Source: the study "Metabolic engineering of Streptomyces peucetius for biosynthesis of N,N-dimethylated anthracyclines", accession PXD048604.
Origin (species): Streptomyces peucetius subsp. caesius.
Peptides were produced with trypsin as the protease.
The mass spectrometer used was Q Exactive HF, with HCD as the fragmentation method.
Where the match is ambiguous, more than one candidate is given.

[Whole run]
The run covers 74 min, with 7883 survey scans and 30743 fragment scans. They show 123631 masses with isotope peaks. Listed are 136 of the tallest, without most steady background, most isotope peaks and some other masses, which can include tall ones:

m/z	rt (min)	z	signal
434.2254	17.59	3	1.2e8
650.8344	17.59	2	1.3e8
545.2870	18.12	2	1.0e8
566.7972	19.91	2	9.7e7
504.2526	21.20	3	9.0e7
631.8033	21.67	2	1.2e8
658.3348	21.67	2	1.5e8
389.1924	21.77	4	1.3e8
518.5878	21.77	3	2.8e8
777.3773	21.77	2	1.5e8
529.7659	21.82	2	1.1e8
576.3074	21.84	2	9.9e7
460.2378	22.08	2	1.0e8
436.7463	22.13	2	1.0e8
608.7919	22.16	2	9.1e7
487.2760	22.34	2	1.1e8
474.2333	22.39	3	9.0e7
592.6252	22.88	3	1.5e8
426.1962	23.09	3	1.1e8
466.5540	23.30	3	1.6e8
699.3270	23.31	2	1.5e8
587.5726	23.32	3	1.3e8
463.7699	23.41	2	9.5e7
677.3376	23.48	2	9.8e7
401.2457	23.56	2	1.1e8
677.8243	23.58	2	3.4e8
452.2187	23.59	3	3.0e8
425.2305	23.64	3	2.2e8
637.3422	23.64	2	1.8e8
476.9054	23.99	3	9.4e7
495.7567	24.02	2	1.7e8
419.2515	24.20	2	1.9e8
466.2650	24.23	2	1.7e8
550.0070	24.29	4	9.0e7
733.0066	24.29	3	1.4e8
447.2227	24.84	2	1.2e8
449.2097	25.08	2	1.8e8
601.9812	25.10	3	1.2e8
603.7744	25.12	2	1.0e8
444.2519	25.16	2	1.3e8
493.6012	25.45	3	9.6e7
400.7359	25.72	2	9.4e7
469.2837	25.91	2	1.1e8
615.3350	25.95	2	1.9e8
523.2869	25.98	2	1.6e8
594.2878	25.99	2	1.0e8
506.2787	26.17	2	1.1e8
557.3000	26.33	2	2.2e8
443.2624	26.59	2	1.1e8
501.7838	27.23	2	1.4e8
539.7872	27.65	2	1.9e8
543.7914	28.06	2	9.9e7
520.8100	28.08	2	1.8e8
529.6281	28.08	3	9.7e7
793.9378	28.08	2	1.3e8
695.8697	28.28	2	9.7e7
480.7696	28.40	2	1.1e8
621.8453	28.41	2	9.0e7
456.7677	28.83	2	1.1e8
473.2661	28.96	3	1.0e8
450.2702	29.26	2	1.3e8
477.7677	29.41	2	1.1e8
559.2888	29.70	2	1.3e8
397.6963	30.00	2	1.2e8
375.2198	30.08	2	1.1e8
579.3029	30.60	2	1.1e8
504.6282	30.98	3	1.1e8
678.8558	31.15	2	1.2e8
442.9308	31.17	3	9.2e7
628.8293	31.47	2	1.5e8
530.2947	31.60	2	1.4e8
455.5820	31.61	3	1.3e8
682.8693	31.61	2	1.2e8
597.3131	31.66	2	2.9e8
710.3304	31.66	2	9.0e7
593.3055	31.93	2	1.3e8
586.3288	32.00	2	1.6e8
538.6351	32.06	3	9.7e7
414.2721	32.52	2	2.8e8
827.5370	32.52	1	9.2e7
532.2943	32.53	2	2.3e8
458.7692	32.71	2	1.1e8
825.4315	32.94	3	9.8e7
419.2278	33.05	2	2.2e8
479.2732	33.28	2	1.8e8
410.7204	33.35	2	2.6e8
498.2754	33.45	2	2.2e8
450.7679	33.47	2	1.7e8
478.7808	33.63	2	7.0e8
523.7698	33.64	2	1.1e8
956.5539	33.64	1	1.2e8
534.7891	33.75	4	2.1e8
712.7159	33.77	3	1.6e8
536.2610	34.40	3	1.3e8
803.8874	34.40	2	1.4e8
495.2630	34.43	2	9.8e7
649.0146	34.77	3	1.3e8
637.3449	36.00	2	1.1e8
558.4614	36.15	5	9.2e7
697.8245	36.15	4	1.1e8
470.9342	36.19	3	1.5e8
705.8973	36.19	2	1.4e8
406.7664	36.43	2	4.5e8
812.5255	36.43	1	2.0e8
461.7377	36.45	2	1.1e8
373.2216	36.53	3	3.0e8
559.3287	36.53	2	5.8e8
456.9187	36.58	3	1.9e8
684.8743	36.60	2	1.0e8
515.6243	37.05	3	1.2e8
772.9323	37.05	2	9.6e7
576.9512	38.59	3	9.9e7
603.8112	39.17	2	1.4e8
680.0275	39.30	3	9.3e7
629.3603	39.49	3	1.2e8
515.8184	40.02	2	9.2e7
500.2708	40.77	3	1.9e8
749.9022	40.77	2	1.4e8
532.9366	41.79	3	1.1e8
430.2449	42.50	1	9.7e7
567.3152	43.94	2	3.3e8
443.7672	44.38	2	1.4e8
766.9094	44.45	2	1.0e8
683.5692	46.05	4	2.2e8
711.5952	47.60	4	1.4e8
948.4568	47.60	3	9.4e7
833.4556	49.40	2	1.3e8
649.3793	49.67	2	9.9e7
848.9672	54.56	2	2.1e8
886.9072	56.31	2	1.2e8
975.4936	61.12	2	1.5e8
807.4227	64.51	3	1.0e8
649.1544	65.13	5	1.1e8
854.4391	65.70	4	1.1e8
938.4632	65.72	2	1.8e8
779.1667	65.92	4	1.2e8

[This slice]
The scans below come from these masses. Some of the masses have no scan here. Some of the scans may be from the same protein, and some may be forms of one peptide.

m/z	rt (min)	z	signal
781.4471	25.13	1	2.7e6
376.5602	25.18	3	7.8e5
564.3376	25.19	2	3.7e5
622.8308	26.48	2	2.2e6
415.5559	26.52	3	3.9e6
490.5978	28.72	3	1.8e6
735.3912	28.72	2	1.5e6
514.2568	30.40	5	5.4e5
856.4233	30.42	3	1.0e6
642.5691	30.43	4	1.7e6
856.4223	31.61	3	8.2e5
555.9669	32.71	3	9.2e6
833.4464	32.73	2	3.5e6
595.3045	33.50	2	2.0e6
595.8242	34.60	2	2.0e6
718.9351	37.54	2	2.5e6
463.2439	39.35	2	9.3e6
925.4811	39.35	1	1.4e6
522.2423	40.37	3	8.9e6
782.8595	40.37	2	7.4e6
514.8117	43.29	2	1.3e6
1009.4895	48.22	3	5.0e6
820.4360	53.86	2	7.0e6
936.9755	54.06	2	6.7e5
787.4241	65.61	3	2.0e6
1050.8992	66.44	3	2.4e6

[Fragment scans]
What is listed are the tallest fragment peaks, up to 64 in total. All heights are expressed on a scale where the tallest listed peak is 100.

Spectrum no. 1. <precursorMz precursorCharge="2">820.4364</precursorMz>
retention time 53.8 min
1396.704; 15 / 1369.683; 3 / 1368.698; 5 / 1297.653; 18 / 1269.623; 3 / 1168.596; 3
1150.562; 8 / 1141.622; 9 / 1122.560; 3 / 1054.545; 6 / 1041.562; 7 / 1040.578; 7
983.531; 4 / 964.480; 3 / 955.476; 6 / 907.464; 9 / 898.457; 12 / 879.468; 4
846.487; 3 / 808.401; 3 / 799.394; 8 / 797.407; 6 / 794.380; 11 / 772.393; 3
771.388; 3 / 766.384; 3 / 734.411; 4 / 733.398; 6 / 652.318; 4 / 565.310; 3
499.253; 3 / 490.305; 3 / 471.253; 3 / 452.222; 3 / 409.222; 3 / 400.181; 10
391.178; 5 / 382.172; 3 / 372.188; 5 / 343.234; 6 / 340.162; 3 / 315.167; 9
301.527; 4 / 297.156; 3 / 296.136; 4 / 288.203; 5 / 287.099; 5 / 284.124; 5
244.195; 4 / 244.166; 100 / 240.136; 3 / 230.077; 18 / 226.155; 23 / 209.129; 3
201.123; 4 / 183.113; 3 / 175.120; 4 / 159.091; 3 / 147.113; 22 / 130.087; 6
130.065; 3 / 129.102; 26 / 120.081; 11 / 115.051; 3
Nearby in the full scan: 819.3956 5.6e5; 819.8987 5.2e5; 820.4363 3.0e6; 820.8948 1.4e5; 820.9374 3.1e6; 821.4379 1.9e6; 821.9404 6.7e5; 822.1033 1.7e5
Ions assigned: 147.113 (y(1) +K); 244.166 (y(2) +P); 343.234 (y(3) +V); 490.305 (y(4) +F); 733.398 (y(6) +GW); 846.487 (y(7) +I); 1040.578 (y(9) +GH); 1141.622 (y(10) +T); 115.051 (b(2) +GG); 230.077 (b(3) +D); 400.181 (b(5) +LG); 499.253 (b(6) +V); 794.380 (b(9) +TGH); 907.464 (b(10) +I); 964.480 (b(11) +G); 1150.562 (b(12) +W); 1297.653 (b(13) +F); 1396.704 (b(14) +V); 129.102 (y(1)-H2O); 130.087 (y(1)-NH3); 226.155 (y(2)-H2O); 382.172 (b(5)-H2O); 372.188 (a(5)); 766.384 (a(9)); 879.468 (a(10)); 183.113 (int. VT-H2O); 201.123 (int. VT); 296.136 (int. TGH); 315.167 (int. GVTG); 391.178 (int. GWF); 409.222 (int. TGHI); 120.081 (F immonium); 159.091 (W immonium)
Sequences that fit:
1. GGDLGVTGHIGWFVPK - 0.99

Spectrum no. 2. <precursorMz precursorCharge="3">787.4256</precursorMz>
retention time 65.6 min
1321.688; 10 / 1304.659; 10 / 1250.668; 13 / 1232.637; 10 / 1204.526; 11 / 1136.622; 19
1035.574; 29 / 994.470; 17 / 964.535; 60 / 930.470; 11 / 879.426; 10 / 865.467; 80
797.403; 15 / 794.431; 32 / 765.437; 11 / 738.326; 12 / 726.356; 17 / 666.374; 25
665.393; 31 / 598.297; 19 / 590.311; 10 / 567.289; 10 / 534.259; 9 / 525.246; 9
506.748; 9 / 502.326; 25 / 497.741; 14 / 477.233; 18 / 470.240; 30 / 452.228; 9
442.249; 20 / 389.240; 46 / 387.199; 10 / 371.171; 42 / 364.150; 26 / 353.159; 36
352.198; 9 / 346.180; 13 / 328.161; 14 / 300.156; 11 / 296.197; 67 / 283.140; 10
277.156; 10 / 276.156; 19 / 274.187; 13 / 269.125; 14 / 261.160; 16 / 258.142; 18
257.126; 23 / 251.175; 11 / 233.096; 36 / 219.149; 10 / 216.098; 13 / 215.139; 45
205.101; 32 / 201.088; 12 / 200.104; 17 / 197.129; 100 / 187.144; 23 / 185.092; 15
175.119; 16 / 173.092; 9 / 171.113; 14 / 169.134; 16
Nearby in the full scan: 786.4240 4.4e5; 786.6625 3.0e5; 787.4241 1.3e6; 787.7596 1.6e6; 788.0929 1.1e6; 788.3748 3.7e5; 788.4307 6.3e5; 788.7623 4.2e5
Ions assigned: 276.156 (y(2) +EK); 389.240 (y(3) +L); 502.326 (y(4) +I); 665.393 (y(5) +Y); 794.431 (y(6) +E); 865.467 (y(7) +A); 964.535 (y(8) +V); 1035.574 (y(9) +A); 1136.622 (y(10) +T); 1250.668 (y(11) +N); 215.139 (b(2) +LT); 258.142 (y(2)-H2O); 197.129 (b(2)-H2O); 296.197 (b(3)-H2O); 765.437 (b(7)-H2O); 187.144 (a(2)); 171.113 (int. AV); 173.092 (int. TA); 185.092 (int. PS); 200.104 (int. AQ); 201.088 (int. AE); 216.098 (int. NT); 257.126 (int. GAQ); 277.156 (int. YI); 300.156 (int. VAE); 328.161 (int. GAQA); 353.159 (int. PSW-H2O); 364.150 (int. AEY); 371.171 (int. PSW); 470.240 (int. VPSW); 477.233 (int. AEYI); 598.297 (int. PSWVGA)
Sequences that fit:
1. LTVPSWVGAQANTAVAEYILEK - 0.99

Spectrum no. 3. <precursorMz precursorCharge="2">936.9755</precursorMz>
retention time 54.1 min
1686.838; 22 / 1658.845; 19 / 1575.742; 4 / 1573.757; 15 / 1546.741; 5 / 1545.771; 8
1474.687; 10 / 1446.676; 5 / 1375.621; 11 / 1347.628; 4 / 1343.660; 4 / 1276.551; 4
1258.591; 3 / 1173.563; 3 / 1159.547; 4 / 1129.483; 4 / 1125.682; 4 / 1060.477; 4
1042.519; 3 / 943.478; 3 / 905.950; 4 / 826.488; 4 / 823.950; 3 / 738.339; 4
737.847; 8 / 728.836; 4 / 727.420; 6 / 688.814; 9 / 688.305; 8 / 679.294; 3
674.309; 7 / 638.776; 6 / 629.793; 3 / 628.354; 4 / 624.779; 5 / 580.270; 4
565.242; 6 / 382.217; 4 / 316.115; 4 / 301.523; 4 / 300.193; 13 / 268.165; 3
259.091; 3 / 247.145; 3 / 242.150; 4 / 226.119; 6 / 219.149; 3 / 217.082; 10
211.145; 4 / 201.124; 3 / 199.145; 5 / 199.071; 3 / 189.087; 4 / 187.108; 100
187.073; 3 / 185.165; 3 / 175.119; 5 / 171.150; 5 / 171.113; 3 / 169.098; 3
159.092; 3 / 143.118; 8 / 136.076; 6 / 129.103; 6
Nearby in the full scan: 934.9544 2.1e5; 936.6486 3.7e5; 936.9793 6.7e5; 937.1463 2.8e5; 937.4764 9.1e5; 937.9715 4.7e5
Ions assigned: 187.108 (y(2) +PA); 300.193 (y(3) +L); 1125.682 (y(10)); 217.082 (b(2) +SE); 1129.483 (b(10)); 565.242 (b(10)^2); 1276.551 (b(11) +F); 638.776 (b(11)^2); 1375.621 (b(12) +V); 688.305 (b(12)^2); 1474.687 (b(13) +V); 737.847 (b(13)^2); 1573.757 (b(14) +V); 1686.838 (b(15) +L); 169.098 (y(2)-H2O); 199.071 (b(2)-H2O); 728.836 (b(13)-H2O^2); 189.087 (a(2)); 1347.628 (a(12)); 1658.845 (a(15)); 171.150 (int. VV-CO); 187.073 (int. EG); 199.145 (int. VV); 211.145 (int. LP); 219.149 (int. FV-CO); 226.119 (int. PQ); 247.145 (int. FV); 259.091 (int. EE); 316.115 (int. EGE); 628.354 (int. PQRFV); 688.814 (b(12)^2 13C)
Sequences that fit:
1. SESEGEEPQRFVVVLPA - 0.99

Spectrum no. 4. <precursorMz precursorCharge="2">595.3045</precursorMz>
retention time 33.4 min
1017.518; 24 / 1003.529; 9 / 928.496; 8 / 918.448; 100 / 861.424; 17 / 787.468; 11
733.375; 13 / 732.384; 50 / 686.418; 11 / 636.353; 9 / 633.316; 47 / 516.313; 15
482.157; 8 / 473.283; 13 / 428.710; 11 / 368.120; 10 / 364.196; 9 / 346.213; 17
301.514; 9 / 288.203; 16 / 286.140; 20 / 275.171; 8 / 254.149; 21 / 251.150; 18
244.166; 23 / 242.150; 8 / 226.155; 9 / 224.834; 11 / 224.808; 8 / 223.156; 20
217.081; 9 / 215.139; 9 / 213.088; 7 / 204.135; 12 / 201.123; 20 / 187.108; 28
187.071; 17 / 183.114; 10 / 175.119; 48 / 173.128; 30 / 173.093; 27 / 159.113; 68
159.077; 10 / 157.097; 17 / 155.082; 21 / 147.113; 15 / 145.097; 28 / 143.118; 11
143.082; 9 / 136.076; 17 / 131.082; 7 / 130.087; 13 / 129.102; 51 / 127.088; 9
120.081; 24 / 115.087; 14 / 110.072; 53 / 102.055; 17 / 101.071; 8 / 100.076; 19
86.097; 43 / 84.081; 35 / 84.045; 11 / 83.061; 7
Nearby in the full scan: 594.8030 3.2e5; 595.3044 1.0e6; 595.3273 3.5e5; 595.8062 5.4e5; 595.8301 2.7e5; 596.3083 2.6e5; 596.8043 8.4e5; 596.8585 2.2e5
Ions assigned: 175.119 (y(1) +R); 288.203 (y(2) +L); 473.283 (y(4) +NA); 633.316 (y(5) +C[Carbamidomethyl]); 732.384 (y(6) +V); 861.424 (y(7) +E); 918.448 (y(8) +G); 1017.518 (y(9) +V); 173.093 (b(2) +AT); 155.082 (b(2)-H2O); 254.149 (b(3)-H2O); 145.097 (a(2)); 244.166 (a(3)); 286.140 (int. VGE); 84.045 (E-H2O immonium); 86.097 (L/I immonium); 102.055 (E immonium)
Sequences that fit:
1. ATVGEVC[Carbamidomethyl]NALR - 0.99

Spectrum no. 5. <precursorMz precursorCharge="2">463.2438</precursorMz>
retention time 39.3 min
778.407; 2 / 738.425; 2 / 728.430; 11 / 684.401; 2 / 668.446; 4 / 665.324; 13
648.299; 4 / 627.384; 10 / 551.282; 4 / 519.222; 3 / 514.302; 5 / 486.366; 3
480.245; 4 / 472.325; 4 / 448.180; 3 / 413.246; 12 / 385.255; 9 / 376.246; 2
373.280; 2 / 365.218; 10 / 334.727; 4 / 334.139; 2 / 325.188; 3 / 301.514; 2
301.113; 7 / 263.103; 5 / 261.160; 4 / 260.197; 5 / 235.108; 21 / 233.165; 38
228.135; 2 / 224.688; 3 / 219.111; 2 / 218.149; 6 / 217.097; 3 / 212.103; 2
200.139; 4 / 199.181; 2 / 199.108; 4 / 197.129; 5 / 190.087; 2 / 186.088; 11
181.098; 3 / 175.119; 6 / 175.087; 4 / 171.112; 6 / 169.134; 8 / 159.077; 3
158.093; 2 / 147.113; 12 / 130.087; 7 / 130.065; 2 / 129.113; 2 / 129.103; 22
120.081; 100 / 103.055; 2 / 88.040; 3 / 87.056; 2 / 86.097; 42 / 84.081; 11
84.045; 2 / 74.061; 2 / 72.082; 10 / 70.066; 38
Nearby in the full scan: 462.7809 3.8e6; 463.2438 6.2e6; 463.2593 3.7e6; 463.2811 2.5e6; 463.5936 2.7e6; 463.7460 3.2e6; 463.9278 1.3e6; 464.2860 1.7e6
Ions assigned: 147.113 (y(1) +K); 218.149 (y(2) +A); 365.218 (y(3) +F); 480.245 (y(4) +D); 551.282 (y(5) +A); 665.324 (y(6) +N); 778.407 (y(7) +L); 261.160 (b(2) +FL); 129.103 (y(1)-H2O); 130.087 (y(1)-NH3); 200.139 (y(2)-H2O); 648.299 (y(6)-NH3); 233.165 (a(2)); 158.093 (int. NA-CO); 186.088 (int. NA); 219.111 (int. FA); 228.135 (int. LN); 235.108 (int. DF-CO); 263.103 (int. DF); 301.113 (int. NAD); 334.139 (int. ADF); 448.180 (int. NADF); 84.081 (K-NH3 immonium); 86.097 (L/I immonium); 87.056 (N immonium); 88.040 (D immonium); 120.081 (F immonium)
Sequences that fit:
1. FLNADFAK - 0.99

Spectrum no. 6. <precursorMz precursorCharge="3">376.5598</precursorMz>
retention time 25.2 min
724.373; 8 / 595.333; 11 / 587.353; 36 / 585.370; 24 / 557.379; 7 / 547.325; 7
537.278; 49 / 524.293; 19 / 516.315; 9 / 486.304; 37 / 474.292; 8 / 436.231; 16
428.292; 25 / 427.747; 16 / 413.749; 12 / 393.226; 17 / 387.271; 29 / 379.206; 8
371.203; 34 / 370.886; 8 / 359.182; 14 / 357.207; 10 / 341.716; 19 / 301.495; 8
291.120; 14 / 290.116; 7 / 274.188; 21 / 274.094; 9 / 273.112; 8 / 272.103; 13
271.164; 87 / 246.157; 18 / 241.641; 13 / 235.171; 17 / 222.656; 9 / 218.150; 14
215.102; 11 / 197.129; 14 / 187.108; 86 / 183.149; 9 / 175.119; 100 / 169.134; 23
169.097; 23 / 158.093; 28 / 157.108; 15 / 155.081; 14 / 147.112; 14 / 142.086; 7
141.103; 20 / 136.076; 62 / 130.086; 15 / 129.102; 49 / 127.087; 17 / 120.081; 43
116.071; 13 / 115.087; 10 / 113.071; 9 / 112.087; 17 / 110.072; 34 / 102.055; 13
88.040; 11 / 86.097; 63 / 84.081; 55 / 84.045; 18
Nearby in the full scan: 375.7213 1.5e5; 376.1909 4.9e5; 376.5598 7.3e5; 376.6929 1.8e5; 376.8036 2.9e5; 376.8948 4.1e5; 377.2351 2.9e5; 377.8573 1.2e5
Ions assigned: 175.119 (y(1) +R); 274.188 (y(2) +V); 387.271 (y(3) +L); 516.315 (y(4) +E); 587.353 (y(5) +A); 157.108 (b(2)^2 +RR); 271.164 (b(4)^2 +LD); 371.203 (b(6)^2 +AE); 427.747 (b(7)^2 +L); 158.093 (y(1)-NH3); 524.293 (b(4)-NH3); 595.333 (b(5)-NH3); 724.373 (b(6)-NH3); 370.886 (p-NH3^3); 84.045 (E-H2O immonium); 86.097 (L/I immonium); 88.040 (D immonium); 102.055 (E immonium); 112.087 (R-NH3 immonium)
Sequences that fit:
1. RRLDAELVR - 0.99

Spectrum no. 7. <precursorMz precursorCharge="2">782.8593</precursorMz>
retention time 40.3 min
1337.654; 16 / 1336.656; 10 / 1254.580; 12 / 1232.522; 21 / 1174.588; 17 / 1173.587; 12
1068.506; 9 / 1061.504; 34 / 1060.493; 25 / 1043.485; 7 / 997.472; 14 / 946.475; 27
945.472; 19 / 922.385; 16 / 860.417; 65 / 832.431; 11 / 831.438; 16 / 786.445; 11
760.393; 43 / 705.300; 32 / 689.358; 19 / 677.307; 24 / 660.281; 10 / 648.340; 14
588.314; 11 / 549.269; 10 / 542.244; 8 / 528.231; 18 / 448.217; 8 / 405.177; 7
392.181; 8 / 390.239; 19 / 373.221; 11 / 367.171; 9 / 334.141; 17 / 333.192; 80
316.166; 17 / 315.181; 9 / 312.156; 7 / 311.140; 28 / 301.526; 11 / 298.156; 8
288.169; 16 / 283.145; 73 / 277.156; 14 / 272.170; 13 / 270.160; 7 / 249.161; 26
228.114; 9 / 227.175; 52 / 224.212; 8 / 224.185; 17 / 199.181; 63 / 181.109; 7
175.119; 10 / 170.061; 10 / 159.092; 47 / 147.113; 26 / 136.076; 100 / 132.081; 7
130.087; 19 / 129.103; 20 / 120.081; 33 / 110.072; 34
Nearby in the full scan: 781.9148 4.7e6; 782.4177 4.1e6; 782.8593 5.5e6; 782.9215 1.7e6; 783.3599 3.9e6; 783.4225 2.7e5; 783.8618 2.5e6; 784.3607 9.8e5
Ions assigned: 147.113 (y(1) +K); 333.192 (y(2) +W); 448.217 (y(3) +D); 549.269 (y(4) +T); 648.340 (y(5) +V); 860.417 (y(7) +PD); 997.472 (y(8) +H); 1068.506 (y(9) +A); 1254.580 (y(11) +AD); 311.140 (b(2) +YF); 705.300 (b(6)); 1232.522 (b(11)); 129.103 (y(1)-H2O); 130.087 (y(1)-NH3); 315.181 (y(2)-H2O); 316.166 (y(2)-NH3); 283.145 (a(2)); 677.307 (a(6)); 312.156 (int. PDV); 334.141 (int. FAD); 405.177 (int. FADA); 528.231 (int. PDVTD); 110.072 (H immonium); 120.081 (F immonium); 136.076 (Y immonium); 159.092 (W immonium)
Sequences that fit:
1. YFADAHPDVTDWK - 0.99
Another precursor seems to contribute: LIYLDNAATSQTPR (2+), giving 175.119 (y(1)); 227.175 (b(2)); 272.170 (y(2)); 373.221 (y(3)); 390.239 (b(3)); 588.314 (y(5)); 689.358 (y(6)); 760.393 (y(7)); 831.438 (y(8)); 945.472 (y(9)); 1173.587 (y(11)); 1336.656 (y(12))

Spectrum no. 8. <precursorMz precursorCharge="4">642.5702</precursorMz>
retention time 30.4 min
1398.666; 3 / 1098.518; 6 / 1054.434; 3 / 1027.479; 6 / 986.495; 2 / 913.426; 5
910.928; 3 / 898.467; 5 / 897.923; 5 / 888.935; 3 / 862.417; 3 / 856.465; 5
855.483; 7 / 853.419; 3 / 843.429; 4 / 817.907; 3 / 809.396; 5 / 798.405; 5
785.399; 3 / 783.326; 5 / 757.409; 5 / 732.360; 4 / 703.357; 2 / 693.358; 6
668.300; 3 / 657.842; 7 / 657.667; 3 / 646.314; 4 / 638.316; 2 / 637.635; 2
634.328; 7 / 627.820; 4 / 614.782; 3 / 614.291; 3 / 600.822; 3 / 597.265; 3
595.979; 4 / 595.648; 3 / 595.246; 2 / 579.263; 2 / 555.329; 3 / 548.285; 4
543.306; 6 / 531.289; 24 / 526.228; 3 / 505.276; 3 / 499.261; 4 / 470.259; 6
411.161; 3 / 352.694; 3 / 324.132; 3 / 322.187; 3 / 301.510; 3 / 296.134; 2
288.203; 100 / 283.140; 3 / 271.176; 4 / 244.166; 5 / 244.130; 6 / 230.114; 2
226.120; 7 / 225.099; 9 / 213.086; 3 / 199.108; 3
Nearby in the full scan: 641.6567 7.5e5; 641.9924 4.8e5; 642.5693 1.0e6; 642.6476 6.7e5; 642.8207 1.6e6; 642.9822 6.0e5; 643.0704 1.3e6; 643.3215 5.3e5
Ions assigned: 288.203 (y(2) +LR); 531.289 (y(5) +GAD); 646.314 (y(6) +N[Deamidated]); 543.306 (y(10)^2); 600.822 (y(11)^2 +D); 657.842 (y(12)^2 +N); 693.358 (y(13)^2 +A); 757.409 (y(14)^2 +K); 505.276 (y(14)^3); 843.429 (y(16)^2 +GD); 595.648 (y(17)^3 +V); 657.667 (y(19)^3 +AD); 703.357 (y(20)^3 +H); 732.360 (y(21)^3 +S); 244.130 (b(3) +AAT); 597.265 (b(6) +ESH); 668.300 (b(7) +A); 783.326 (b(8) +D); 1054.434 (b(11) +VGD); 271.176 (y(2)-NH3); 226.120 (b(3)-H2O); 638.316 (p-NH3^4); 225.099 (int. SH); 296.134 (int. SHA); 324.132 (int. HAD); 411.161 (int. SHAD); 595.979 (y(17)^3 13C)
Sequences that fit:
1. AATESHADVGDKANDAIRVN[Deamidated]GADLR - 0.99

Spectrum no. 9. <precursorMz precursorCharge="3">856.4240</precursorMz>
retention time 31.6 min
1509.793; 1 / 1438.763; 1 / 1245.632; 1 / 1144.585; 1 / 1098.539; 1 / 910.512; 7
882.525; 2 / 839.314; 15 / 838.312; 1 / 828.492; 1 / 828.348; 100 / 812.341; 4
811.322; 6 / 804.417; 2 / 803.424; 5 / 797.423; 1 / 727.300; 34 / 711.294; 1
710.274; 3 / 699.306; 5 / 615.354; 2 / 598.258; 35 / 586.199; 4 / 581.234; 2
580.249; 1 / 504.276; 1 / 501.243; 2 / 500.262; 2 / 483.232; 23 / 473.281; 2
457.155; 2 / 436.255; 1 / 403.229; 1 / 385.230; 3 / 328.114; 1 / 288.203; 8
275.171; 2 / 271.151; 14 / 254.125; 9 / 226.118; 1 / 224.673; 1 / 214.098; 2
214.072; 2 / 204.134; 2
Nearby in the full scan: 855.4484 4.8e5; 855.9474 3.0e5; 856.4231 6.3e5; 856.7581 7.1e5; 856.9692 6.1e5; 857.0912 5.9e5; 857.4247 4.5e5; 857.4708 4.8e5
Ions assigned: 288.203 (y(2) +LR); 403.229 (y(3) +D); 226.118 (b(3)-H2O)
Sequences that fit:
1. AATESHADVGDKANDAIRVN[Deamidated]GADLR - 0.25

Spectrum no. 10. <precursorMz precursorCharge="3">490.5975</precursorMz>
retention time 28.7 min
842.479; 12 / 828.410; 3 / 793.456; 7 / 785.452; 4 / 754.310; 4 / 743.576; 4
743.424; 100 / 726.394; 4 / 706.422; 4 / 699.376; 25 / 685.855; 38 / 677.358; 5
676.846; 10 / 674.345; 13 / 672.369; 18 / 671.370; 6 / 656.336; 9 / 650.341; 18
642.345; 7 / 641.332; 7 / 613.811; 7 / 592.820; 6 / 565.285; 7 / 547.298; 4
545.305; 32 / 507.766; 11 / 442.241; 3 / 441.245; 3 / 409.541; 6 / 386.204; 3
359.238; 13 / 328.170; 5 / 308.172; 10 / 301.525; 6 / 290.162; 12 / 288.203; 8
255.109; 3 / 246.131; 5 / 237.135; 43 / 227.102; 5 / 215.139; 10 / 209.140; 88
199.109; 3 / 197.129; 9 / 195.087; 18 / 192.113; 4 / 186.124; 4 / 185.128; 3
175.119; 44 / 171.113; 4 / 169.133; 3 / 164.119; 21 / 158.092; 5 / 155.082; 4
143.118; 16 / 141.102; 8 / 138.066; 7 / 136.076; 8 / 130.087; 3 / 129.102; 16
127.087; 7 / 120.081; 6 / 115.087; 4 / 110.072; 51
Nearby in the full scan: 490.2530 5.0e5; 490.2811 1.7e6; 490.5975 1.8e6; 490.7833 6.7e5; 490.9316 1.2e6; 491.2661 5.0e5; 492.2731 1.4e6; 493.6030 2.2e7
Ions assigned: 175.119 (y(1) +R); 288.203 (y(2) +I); 359.238 (y(3) +A); 545.305 (y(5) +GE); 674.345 (y(6) +E); 386.204 (y(7)^2 +P); 828.410 (y(8) +G); 592.820 (y(11)^2 +RLS); 650.341 (y(12)^2 +D); 685.855 (y(13)^2 +A); 171.113 (b(2) +VA); 442.241 (b(4) +DR); 699.376 (b(7) +LSG); 158.092 (y(1)-NH3); 656.336 (y(6)-H2O); 641.332 (y(12)-H2O^2); 676.846 (y(13)-H2O^2); 143.118 (a(2))
Sequences that fit:
1. VADRLSGPEGEAIR - 0.99

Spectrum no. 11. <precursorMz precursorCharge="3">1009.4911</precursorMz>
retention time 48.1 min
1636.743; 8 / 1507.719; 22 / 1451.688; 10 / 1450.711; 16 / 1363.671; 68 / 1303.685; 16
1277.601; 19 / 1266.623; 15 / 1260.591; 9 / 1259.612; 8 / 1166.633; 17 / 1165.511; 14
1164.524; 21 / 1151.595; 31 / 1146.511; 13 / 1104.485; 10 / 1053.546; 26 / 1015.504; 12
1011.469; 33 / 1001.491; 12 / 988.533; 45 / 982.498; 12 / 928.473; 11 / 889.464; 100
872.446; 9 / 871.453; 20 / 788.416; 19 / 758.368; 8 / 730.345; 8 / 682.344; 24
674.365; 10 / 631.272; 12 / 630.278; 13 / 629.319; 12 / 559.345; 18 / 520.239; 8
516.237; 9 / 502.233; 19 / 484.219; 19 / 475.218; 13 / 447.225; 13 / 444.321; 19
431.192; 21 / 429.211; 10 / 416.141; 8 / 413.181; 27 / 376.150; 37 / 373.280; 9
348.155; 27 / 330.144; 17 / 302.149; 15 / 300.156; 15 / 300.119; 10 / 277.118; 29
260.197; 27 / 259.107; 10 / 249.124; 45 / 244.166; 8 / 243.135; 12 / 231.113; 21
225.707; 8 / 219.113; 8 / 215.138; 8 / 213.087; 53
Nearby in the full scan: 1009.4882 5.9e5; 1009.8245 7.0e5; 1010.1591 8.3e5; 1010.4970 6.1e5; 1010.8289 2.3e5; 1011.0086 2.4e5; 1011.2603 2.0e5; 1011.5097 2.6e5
Ions assigned: 260.197 (y(2) +IK); 373.280 (y(3) +I); 444.321 (y(4) +A); 559.345 (y(5) +D); 674.365 (y(6) +D); 788.416 (y(7) +N); 889.464 (y(8) +T); 988.533 (y(9) +V); 1151.595 (y(10) +Y); 1266.623 (y(11) +D); 1363.671 (y(12) +P); 682.344 (y(12)^2); 1450.711 (y(13) +S); 1507.719 (y(14) +G); 277.118 (b(2) +EF); 348.155 (b(3) +A); 520.239 (b(5) +TA); 1164.524 (b(12)); 1277.601 (b(13) +I); 871.453 (y(8)-H2O); 872.446 (y(8)-NH3); 259.107 (b(2)-H2O); 330.144 (b(3)-H2O); 431.192 (b(4)-H2O); 502.233 (b(5)-H2O); 631.272 (b(6)-H2O); 1146.511 (b(12)-H2O); 1260.591 (b(13)-NH3); 249.124 (a(2)); 213.087 (int. PD); 215.138 (int. EI-CO); 219.113 (int. FA); 243.135 (int. EI); 300.119 (int. SPD); 300.156 (int. GEI); 376.150 (int. PDY); 416.141 (int. NDDA); 475.218 (int. PDYV)
Sequences that fit:
1. EFATAESGGKGEILEGSPDYVTNDDAIIK - 0.99

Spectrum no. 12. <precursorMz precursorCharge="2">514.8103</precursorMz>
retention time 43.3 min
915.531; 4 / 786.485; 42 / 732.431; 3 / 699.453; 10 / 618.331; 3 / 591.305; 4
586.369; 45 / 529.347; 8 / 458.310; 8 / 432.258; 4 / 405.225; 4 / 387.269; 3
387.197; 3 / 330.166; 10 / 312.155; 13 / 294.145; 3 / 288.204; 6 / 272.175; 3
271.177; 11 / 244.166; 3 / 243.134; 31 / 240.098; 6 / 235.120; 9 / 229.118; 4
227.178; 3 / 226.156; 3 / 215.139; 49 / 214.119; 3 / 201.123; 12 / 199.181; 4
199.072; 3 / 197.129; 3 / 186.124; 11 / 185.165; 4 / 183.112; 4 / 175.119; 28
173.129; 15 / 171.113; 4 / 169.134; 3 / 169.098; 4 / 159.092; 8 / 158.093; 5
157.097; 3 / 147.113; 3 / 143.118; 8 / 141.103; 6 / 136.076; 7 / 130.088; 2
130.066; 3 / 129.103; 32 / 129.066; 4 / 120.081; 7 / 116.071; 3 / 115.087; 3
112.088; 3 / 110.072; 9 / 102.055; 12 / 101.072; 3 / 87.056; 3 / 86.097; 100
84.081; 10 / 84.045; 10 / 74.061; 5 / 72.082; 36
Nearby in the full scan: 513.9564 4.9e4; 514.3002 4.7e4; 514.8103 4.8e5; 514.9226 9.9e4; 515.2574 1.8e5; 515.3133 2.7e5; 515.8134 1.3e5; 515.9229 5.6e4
Ions assigned: 175.119 (y(1) +R); 288.204 (y(2) +L); 387.269 (y(3) +V); 458.310 (y(4) +A); 529.347 (y(5) +A); 586.369 (y(6) +G); 699.453 (y(7) +L); 786.485 (y(8) +S); 915.531 (y(9) +E); 243.134 (b(2) +LE); 330.166 (b(3) +S); 158.093 (y(1)-NH3); 271.177 (y(2)-NH3); 312.155 (b(3)-H2O); 215.139 (a(2)); 101.072 (int. GA-CO); 129.066 (int. GA); 143.118 (int. LG-CO); 171.113 (int. LG); 173.129 (int. SL-CO); 183.112 (int. SL-H2O); 201.123 (int. SL); 72.082 (V immonium); 84.045 (E-H2O immonium); 86.097 (L/I immonium); 102.055 (E immonium); 112.088 (R-NH3 immonium)
Sequences that fit:
1. LESLGAAVLR - 0.99

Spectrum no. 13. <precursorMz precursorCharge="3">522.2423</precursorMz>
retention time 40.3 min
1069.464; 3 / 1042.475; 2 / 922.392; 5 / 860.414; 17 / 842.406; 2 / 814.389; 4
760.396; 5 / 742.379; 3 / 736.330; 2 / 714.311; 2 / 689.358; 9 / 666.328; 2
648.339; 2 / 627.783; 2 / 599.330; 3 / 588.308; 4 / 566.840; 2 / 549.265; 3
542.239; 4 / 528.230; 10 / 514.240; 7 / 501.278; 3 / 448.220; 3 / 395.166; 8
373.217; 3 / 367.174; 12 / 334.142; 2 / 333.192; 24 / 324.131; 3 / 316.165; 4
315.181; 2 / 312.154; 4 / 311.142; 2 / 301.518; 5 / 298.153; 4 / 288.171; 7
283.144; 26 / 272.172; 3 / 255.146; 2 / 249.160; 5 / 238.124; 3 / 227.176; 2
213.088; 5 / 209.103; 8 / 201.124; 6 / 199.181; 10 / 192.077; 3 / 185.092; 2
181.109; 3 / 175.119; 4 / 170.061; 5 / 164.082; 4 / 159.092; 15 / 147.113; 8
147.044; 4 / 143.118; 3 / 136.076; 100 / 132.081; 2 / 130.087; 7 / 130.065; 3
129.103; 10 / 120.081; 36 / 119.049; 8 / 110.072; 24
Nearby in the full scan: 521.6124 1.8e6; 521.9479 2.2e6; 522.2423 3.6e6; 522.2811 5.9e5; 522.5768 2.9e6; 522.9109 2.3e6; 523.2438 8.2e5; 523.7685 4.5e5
Same neutral mass as scan 7, at another charge and at about the same time. Recurring here: scan 7's b(2), y(1), y(2), y(3), y(4), y(5) and y(7).
Ions assigned: 147.113 (y(1) +K); 333.192 (y(2) +W); 448.220 (y(3) +D); 549.265 (y(4) +T); 648.339 (y(5) +V); 860.414 (y(7) +PD); 627.783 (y(11)^2); 311.142 (b(2) +YF); 129.103 (y(1)-H2O); 130.087 (y(1)-NH3); 315.181 (y(2)-H2O); 316.165 (y(2)-NH3); 842.406 (y(7)-H2O); 283.144 (a(2)); 181.109 (int. AH-CO); 185.092 (int. PD-CO); 201.124 (int. VT); 209.103 (int. AH); 213.088 (int. PD); 312.154 (int. PDV); 324.131 (int. DAH); 334.142 (int. FAD); 395.166 (int. ADAH); 528.230 (int. PDVTD); 714.311 (int. PDVTDW); 110.072 (H immonium); 120.081 (F immonium); 136.076 (Y immonium); 159.092 (W immonium)
Sequences that fit:
1. YFADAHPDVTDWK - 0.99
Another precursor seems to contribute: LIYLDNAATSQTPR (3+), giving 175.119 (y(1)); 227.176 (b(2)); 272.172 (y(2)); 373.217 (y(3)); 501.278 (y(4)); 588.308 (y(5)); 689.358 (y(6)); 760.396 (y(7))

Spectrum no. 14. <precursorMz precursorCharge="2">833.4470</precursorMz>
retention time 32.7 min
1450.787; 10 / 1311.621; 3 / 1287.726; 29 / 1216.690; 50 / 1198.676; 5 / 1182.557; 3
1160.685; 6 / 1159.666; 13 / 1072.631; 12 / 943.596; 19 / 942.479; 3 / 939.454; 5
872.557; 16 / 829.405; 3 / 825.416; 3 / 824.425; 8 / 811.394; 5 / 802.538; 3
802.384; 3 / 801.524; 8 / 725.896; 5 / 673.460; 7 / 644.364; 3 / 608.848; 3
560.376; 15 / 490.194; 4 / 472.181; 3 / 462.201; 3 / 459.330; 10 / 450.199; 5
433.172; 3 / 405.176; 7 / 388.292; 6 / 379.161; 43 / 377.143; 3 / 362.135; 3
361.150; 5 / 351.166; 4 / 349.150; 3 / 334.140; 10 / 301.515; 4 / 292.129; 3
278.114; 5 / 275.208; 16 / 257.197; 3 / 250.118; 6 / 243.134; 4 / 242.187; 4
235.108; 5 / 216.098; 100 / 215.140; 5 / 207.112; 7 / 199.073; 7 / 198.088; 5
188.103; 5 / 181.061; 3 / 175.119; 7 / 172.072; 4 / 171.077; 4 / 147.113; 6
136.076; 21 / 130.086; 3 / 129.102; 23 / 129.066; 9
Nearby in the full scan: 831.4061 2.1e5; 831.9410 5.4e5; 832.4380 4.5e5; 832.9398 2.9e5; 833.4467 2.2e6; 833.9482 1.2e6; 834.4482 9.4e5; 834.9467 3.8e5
Ions assigned: 147.113 (y(1) +K); 275.208 (y(2) +K); 388.292 (y(3) +I); 459.330 (y(4) +A); 560.376 (y(5) +T); 673.460 (y(6) +I); 801.524 (y(7) +Q); 872.557 (y(8) +A); 943.596 (y(9) +A); 1072.631 (y(10) +E); 1159.666 (y(11) +S); 1216.690 (y(12) +G); 608.848 (y(12)^2); 1287.726 (y(13) +A); 644.364 (y(13)^2); 1450.787 (y(14) +Y); 725.896 (y(14)^2); 216.098 (b(2) +TN); 379.161 (b(3) +Y); 450.199 (b(4) +A); 129.102 (y(1)-H2O); 130.086 (y(1)-NH3); 257.197 (y(2)-H2O); 1198.676 (y(12)-H2O); 198.088 (b(2)-H2O); 199.073 (b(2)-NH3); 361.150 (b(3)-H2O); 362.135 (b(3)-NH3); 433.172 (b(4)-NH3); 490.194 (b(5)-NH3); 188.103 (a(2)); 351.166 (a(3)); 129.066 (int. AG); 207.112 (int. YA-CO); 215.140 (int. IT); 235.108 (int. YA); 242.187 (int. IK); 250.118 (int. NY-CO); 278.114 (int. NY); 292.129 (int. YAG); 349.150 (int. NYA); 136.076 (Y immonium)
Sequences that fit:
1. TNYAGSEAAQITAIKK - 0.99

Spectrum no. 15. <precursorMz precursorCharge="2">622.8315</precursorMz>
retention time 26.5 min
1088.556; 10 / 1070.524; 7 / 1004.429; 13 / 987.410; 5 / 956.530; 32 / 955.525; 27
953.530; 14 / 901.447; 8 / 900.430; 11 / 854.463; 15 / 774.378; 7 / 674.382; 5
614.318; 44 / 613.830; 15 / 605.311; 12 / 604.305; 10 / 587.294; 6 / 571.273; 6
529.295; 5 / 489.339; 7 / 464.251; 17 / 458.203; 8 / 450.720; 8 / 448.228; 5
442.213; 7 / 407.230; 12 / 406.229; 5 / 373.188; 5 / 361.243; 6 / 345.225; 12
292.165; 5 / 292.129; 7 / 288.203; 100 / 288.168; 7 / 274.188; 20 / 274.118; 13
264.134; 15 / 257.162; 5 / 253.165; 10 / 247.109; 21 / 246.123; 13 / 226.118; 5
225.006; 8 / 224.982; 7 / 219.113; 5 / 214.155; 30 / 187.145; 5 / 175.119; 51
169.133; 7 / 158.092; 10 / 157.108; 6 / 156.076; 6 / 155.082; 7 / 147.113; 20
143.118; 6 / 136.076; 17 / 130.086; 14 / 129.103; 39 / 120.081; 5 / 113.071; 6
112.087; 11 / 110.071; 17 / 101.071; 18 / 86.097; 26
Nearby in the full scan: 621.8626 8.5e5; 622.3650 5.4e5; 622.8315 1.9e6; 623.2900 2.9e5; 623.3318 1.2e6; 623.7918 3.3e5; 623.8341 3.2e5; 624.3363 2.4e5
Ions assigned: 147.113 (y(1) +K); 361.243 (y(3) +TL); 489.339 (y(4) +K); 854.463 (y(7) +SYD); 953.530 (y(8) +V); 292.129 (b(2) +QY); 129.103 (y(1)-H2O); 130.086 (y(1)-NH3); 274.118 (b(2)-H2O); 373.188 (b(3)-H2O); 101.071 (a(1)); 264.134 (a(2)); 613.830 (p-H2O^2); 614.318 (p-NH3^2); 86.097 (L/I immonium); 136.076 (Y immonium)
Sequences that fit:
1. QYVSYDKTLK - 0.85
Another precursor seems to contribute: RGGYHLSELGR (2+), giving 175.119 (y(1)); 345.225 (y(3)); 571.273 (b(5)); 674.382 (y(6)); 900.430 (b(8))

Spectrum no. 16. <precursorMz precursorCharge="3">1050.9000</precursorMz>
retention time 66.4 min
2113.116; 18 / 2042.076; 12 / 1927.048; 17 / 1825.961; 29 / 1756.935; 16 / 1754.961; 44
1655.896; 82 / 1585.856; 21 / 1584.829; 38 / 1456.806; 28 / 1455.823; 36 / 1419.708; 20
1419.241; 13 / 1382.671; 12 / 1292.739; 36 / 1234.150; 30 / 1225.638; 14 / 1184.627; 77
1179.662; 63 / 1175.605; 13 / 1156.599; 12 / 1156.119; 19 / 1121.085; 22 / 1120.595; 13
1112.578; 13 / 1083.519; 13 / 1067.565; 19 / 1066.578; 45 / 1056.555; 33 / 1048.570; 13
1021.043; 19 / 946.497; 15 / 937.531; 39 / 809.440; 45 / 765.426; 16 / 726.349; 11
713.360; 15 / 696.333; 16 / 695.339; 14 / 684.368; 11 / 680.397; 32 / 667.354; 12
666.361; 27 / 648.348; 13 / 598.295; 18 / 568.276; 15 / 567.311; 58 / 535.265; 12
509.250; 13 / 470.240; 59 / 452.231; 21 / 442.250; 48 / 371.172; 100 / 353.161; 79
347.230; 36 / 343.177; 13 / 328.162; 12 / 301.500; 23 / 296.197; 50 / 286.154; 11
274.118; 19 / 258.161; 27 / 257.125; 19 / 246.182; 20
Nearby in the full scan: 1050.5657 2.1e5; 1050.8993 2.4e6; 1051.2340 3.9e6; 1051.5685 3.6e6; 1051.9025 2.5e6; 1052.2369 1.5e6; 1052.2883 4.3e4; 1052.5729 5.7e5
Compared with scan 2, this peptide measures about 790.42 Da heavier. Shifted by that mass: that scan's y(2) to 1066.578 (y(9) here), y(3) to 1179.662 (y(10) here), y(4) to 1292.739 (y(11) here), y(5) to 1455.823 (y(12) here), y(6) to 1584.829 (y(13) here).
Ions assigned: 246.182 (y(2) +VK); 347.230 (y(3) +T); 567.311 (y(5) +GY); 680.397 (y(6) +L); 809.440 (y(7) +E); 937.531 (y(8) +K); 1066.578 (y(9) +E); 1179.662 (y(10) +L); 1292.739 (y(11) +I); 1455.823 (y(12) +Y); 1584.829 (y(13) +E); 1655.896 (y(14) +A); 1754.961 (y(15) +V); 1825.961 (y(16) +A); 1927.048 (y(17) +T); 1021.043 (y(18)^2 +N); 1056.555 (y(19)^2 +A); 1120.595 (y(20)^2 +Q); 1156.119 (y(21)^2 +A); 1184.627 (y(22)^2 +G); 1234.150 (y(23)^2 +V); 1419.241 (y(26)^2 +PSW); 946.497 (y(26)^3); 684.368 (b(6)); 1048.570 (y(9)-H2O); 1175.605 (y(22)-H2O^2); 1225.638 (y(23)-NH3^2); 296.197 (b(3)-H2O); 666.361 (b(6)-H2O); 765.426 (b(7)-H2O); 257.125 (int. GAQ); 258.161 (int. WV-CO); 274.118 (int. SW); 286.154 (int. WV); 328.162 (int. GAQA); 343.177 (int. WVG); 353.161 (int. PSW-H2O); 371.172 (int. PSW); 470.240 (int. VPSW); 598.295 (int. PSWVGA)
Sequences that fit:
1. LTVPSWVGAQANTAVAEYILEKELGYTVK - 0.99

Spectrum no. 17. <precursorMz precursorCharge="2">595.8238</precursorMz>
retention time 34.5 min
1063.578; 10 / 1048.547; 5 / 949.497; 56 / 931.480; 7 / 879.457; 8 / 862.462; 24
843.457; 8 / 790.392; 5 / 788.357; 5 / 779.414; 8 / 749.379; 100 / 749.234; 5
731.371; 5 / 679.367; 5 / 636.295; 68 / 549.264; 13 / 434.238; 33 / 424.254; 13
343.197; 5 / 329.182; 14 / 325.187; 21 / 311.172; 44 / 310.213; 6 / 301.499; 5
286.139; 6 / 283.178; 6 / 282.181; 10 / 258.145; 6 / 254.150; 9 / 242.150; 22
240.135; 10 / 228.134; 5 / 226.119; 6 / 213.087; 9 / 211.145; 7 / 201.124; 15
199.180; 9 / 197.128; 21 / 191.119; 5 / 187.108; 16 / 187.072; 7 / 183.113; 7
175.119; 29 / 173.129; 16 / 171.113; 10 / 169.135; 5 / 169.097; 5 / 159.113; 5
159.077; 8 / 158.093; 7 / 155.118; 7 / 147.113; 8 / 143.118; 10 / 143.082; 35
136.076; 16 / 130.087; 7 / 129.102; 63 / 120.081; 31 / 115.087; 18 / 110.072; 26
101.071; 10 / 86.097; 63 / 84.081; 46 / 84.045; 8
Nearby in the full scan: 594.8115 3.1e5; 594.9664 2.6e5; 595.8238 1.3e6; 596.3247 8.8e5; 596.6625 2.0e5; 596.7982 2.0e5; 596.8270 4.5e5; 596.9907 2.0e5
Ions assigned: 175.119 (y(1) +R); 434.238 (y(4) +TAS); 549.264 (y(5) +D); 636.295 (y(6) +S); 749.379 (y(7) +I); 862.462 (y(8) +I); 949.497 (y(9) +S); 143.082 (b(2) +AA); 242.150 (b(3) +V); 329.182 (b(4) +S); 158.093 (y(1)-NH3); 731.371 (y(7)-H2O); 931.480 (y(9)-H2O); 311.172 (b(4)-H2O); 424.254 (b(5)-H2O); 115.087 (a(2)); 143.118 (int. AV-CO); 159.077 (int. AS); 159.113 (int. VS-CO); 169.097 (int. VS-H2O); 171.113 (int. AV); 173.129 (int. SI-CO); 183.113 (int. SI-H2O); 187.108 (int. VS); 201.124 (int. SI); 240.135 (int. AVS-H2O); 258.145 (int. AVS); 86.097 (L/I immonium)
Sequences that fit:
1. AAVSIISDTASR - 0.99

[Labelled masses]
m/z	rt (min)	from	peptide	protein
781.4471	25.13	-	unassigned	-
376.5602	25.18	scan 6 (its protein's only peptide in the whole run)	RRLDAELVR	TlyA family RNA methyltransferase (A0ABY6I305) (rests on one peptide)
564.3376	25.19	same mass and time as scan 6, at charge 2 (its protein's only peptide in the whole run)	RRLDAELVR	TlyA family RNA methyltransferase (A0ABY6I305) (rests on one peptide)
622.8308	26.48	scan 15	QYVSYDKTLK	-
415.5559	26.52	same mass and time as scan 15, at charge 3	QYVSYDKTLK	-
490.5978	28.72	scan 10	VADRLSGPEGEAIR	-
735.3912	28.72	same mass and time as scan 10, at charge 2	VADRLSGPEGEAIR	-
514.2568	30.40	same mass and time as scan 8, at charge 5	AATESHADVGDKANDAIRVN[Deamidated]GADLR	-
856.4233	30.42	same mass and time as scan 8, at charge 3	AATESHADVGDKANDAIRVN[Deamidated]GADLR	-
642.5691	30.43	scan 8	AATESHADVGDKANDAIRVN[Deamidated]GADLR	-
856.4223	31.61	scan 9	AATESHADVGDKANDAIRVN[Deamidated]GADLR (only a guess)	-
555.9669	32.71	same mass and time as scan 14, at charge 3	TNYAGSEAAQITAIKK	ABC transporter substrate-binding protein (A0ABY6IB75)
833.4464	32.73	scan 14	TNYAGSEAAQITAIKK	ABC transporter substrate-binding protein (A0ABY6IB75)
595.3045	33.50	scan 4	ATVGEVC[Carbamidomethyl]NALR	Methylmalonyl-CoA mutase family protein (A0ABY6ICS5)
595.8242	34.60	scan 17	AAVSIISDTASR	Single-stranded DNA-binding protein (A0ABY6I8G3)
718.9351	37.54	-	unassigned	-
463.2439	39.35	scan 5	FLNADFAK	ABC transporter substrate-binding protein (A0ABY6IB75)
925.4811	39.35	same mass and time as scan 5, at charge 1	FLNADFAK	ABC transporter substrate-binding protein (A0ABY6IB75)
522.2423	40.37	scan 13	YFADAHPDVTDWK	ABC transporter substrate-binding protein (A0ABY6IB75)
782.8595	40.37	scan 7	YFADAHPDVTDWK	ABC transporter substrate-binding protein (A0ABY6IB75)
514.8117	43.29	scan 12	LESLGAAVLR	-
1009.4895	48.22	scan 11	EFATAESGGKGEILEGSPDYVTNDDAIIK	ABC transporter substrate-binding protein (A0ABY6IB75)
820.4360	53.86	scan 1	GGDLGVTGHIGWFVPK	ABC transporter substrate-binding protein (A0ABY6IB75)
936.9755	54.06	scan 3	SESEGEEPQRFVVVLPA	Single-stranded DNA-binding protein (A0ABY6I8G3)
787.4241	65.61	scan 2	LTVPSWVGAQANTAVAEYILEK	ABC transporter substrate-binding protein (A0ABY6IB75)
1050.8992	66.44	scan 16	LTVPSWVGAQANTAVAEYILEKELGYTVK	ABC transporter substrate-binding protein (A0ABY6IB75)

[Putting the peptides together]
- Scans 1, 2, 5, 7, 11, 13, 14 and 16: 7 peptides of ABC transporter substrate-binding protein (OGH68_22465, A0ABY6IB75). These scans cover residues 48-76, 120-148, 156-184, 192-207 and 262-269 of its 324 residues.
- Scans 3 and 17: 2 peptides of Single-stranded DNA-binding protein (OGH68_18615, A0ABY6I8G3). These scans cover residues 52-63 and 154-170 of its 170 residues.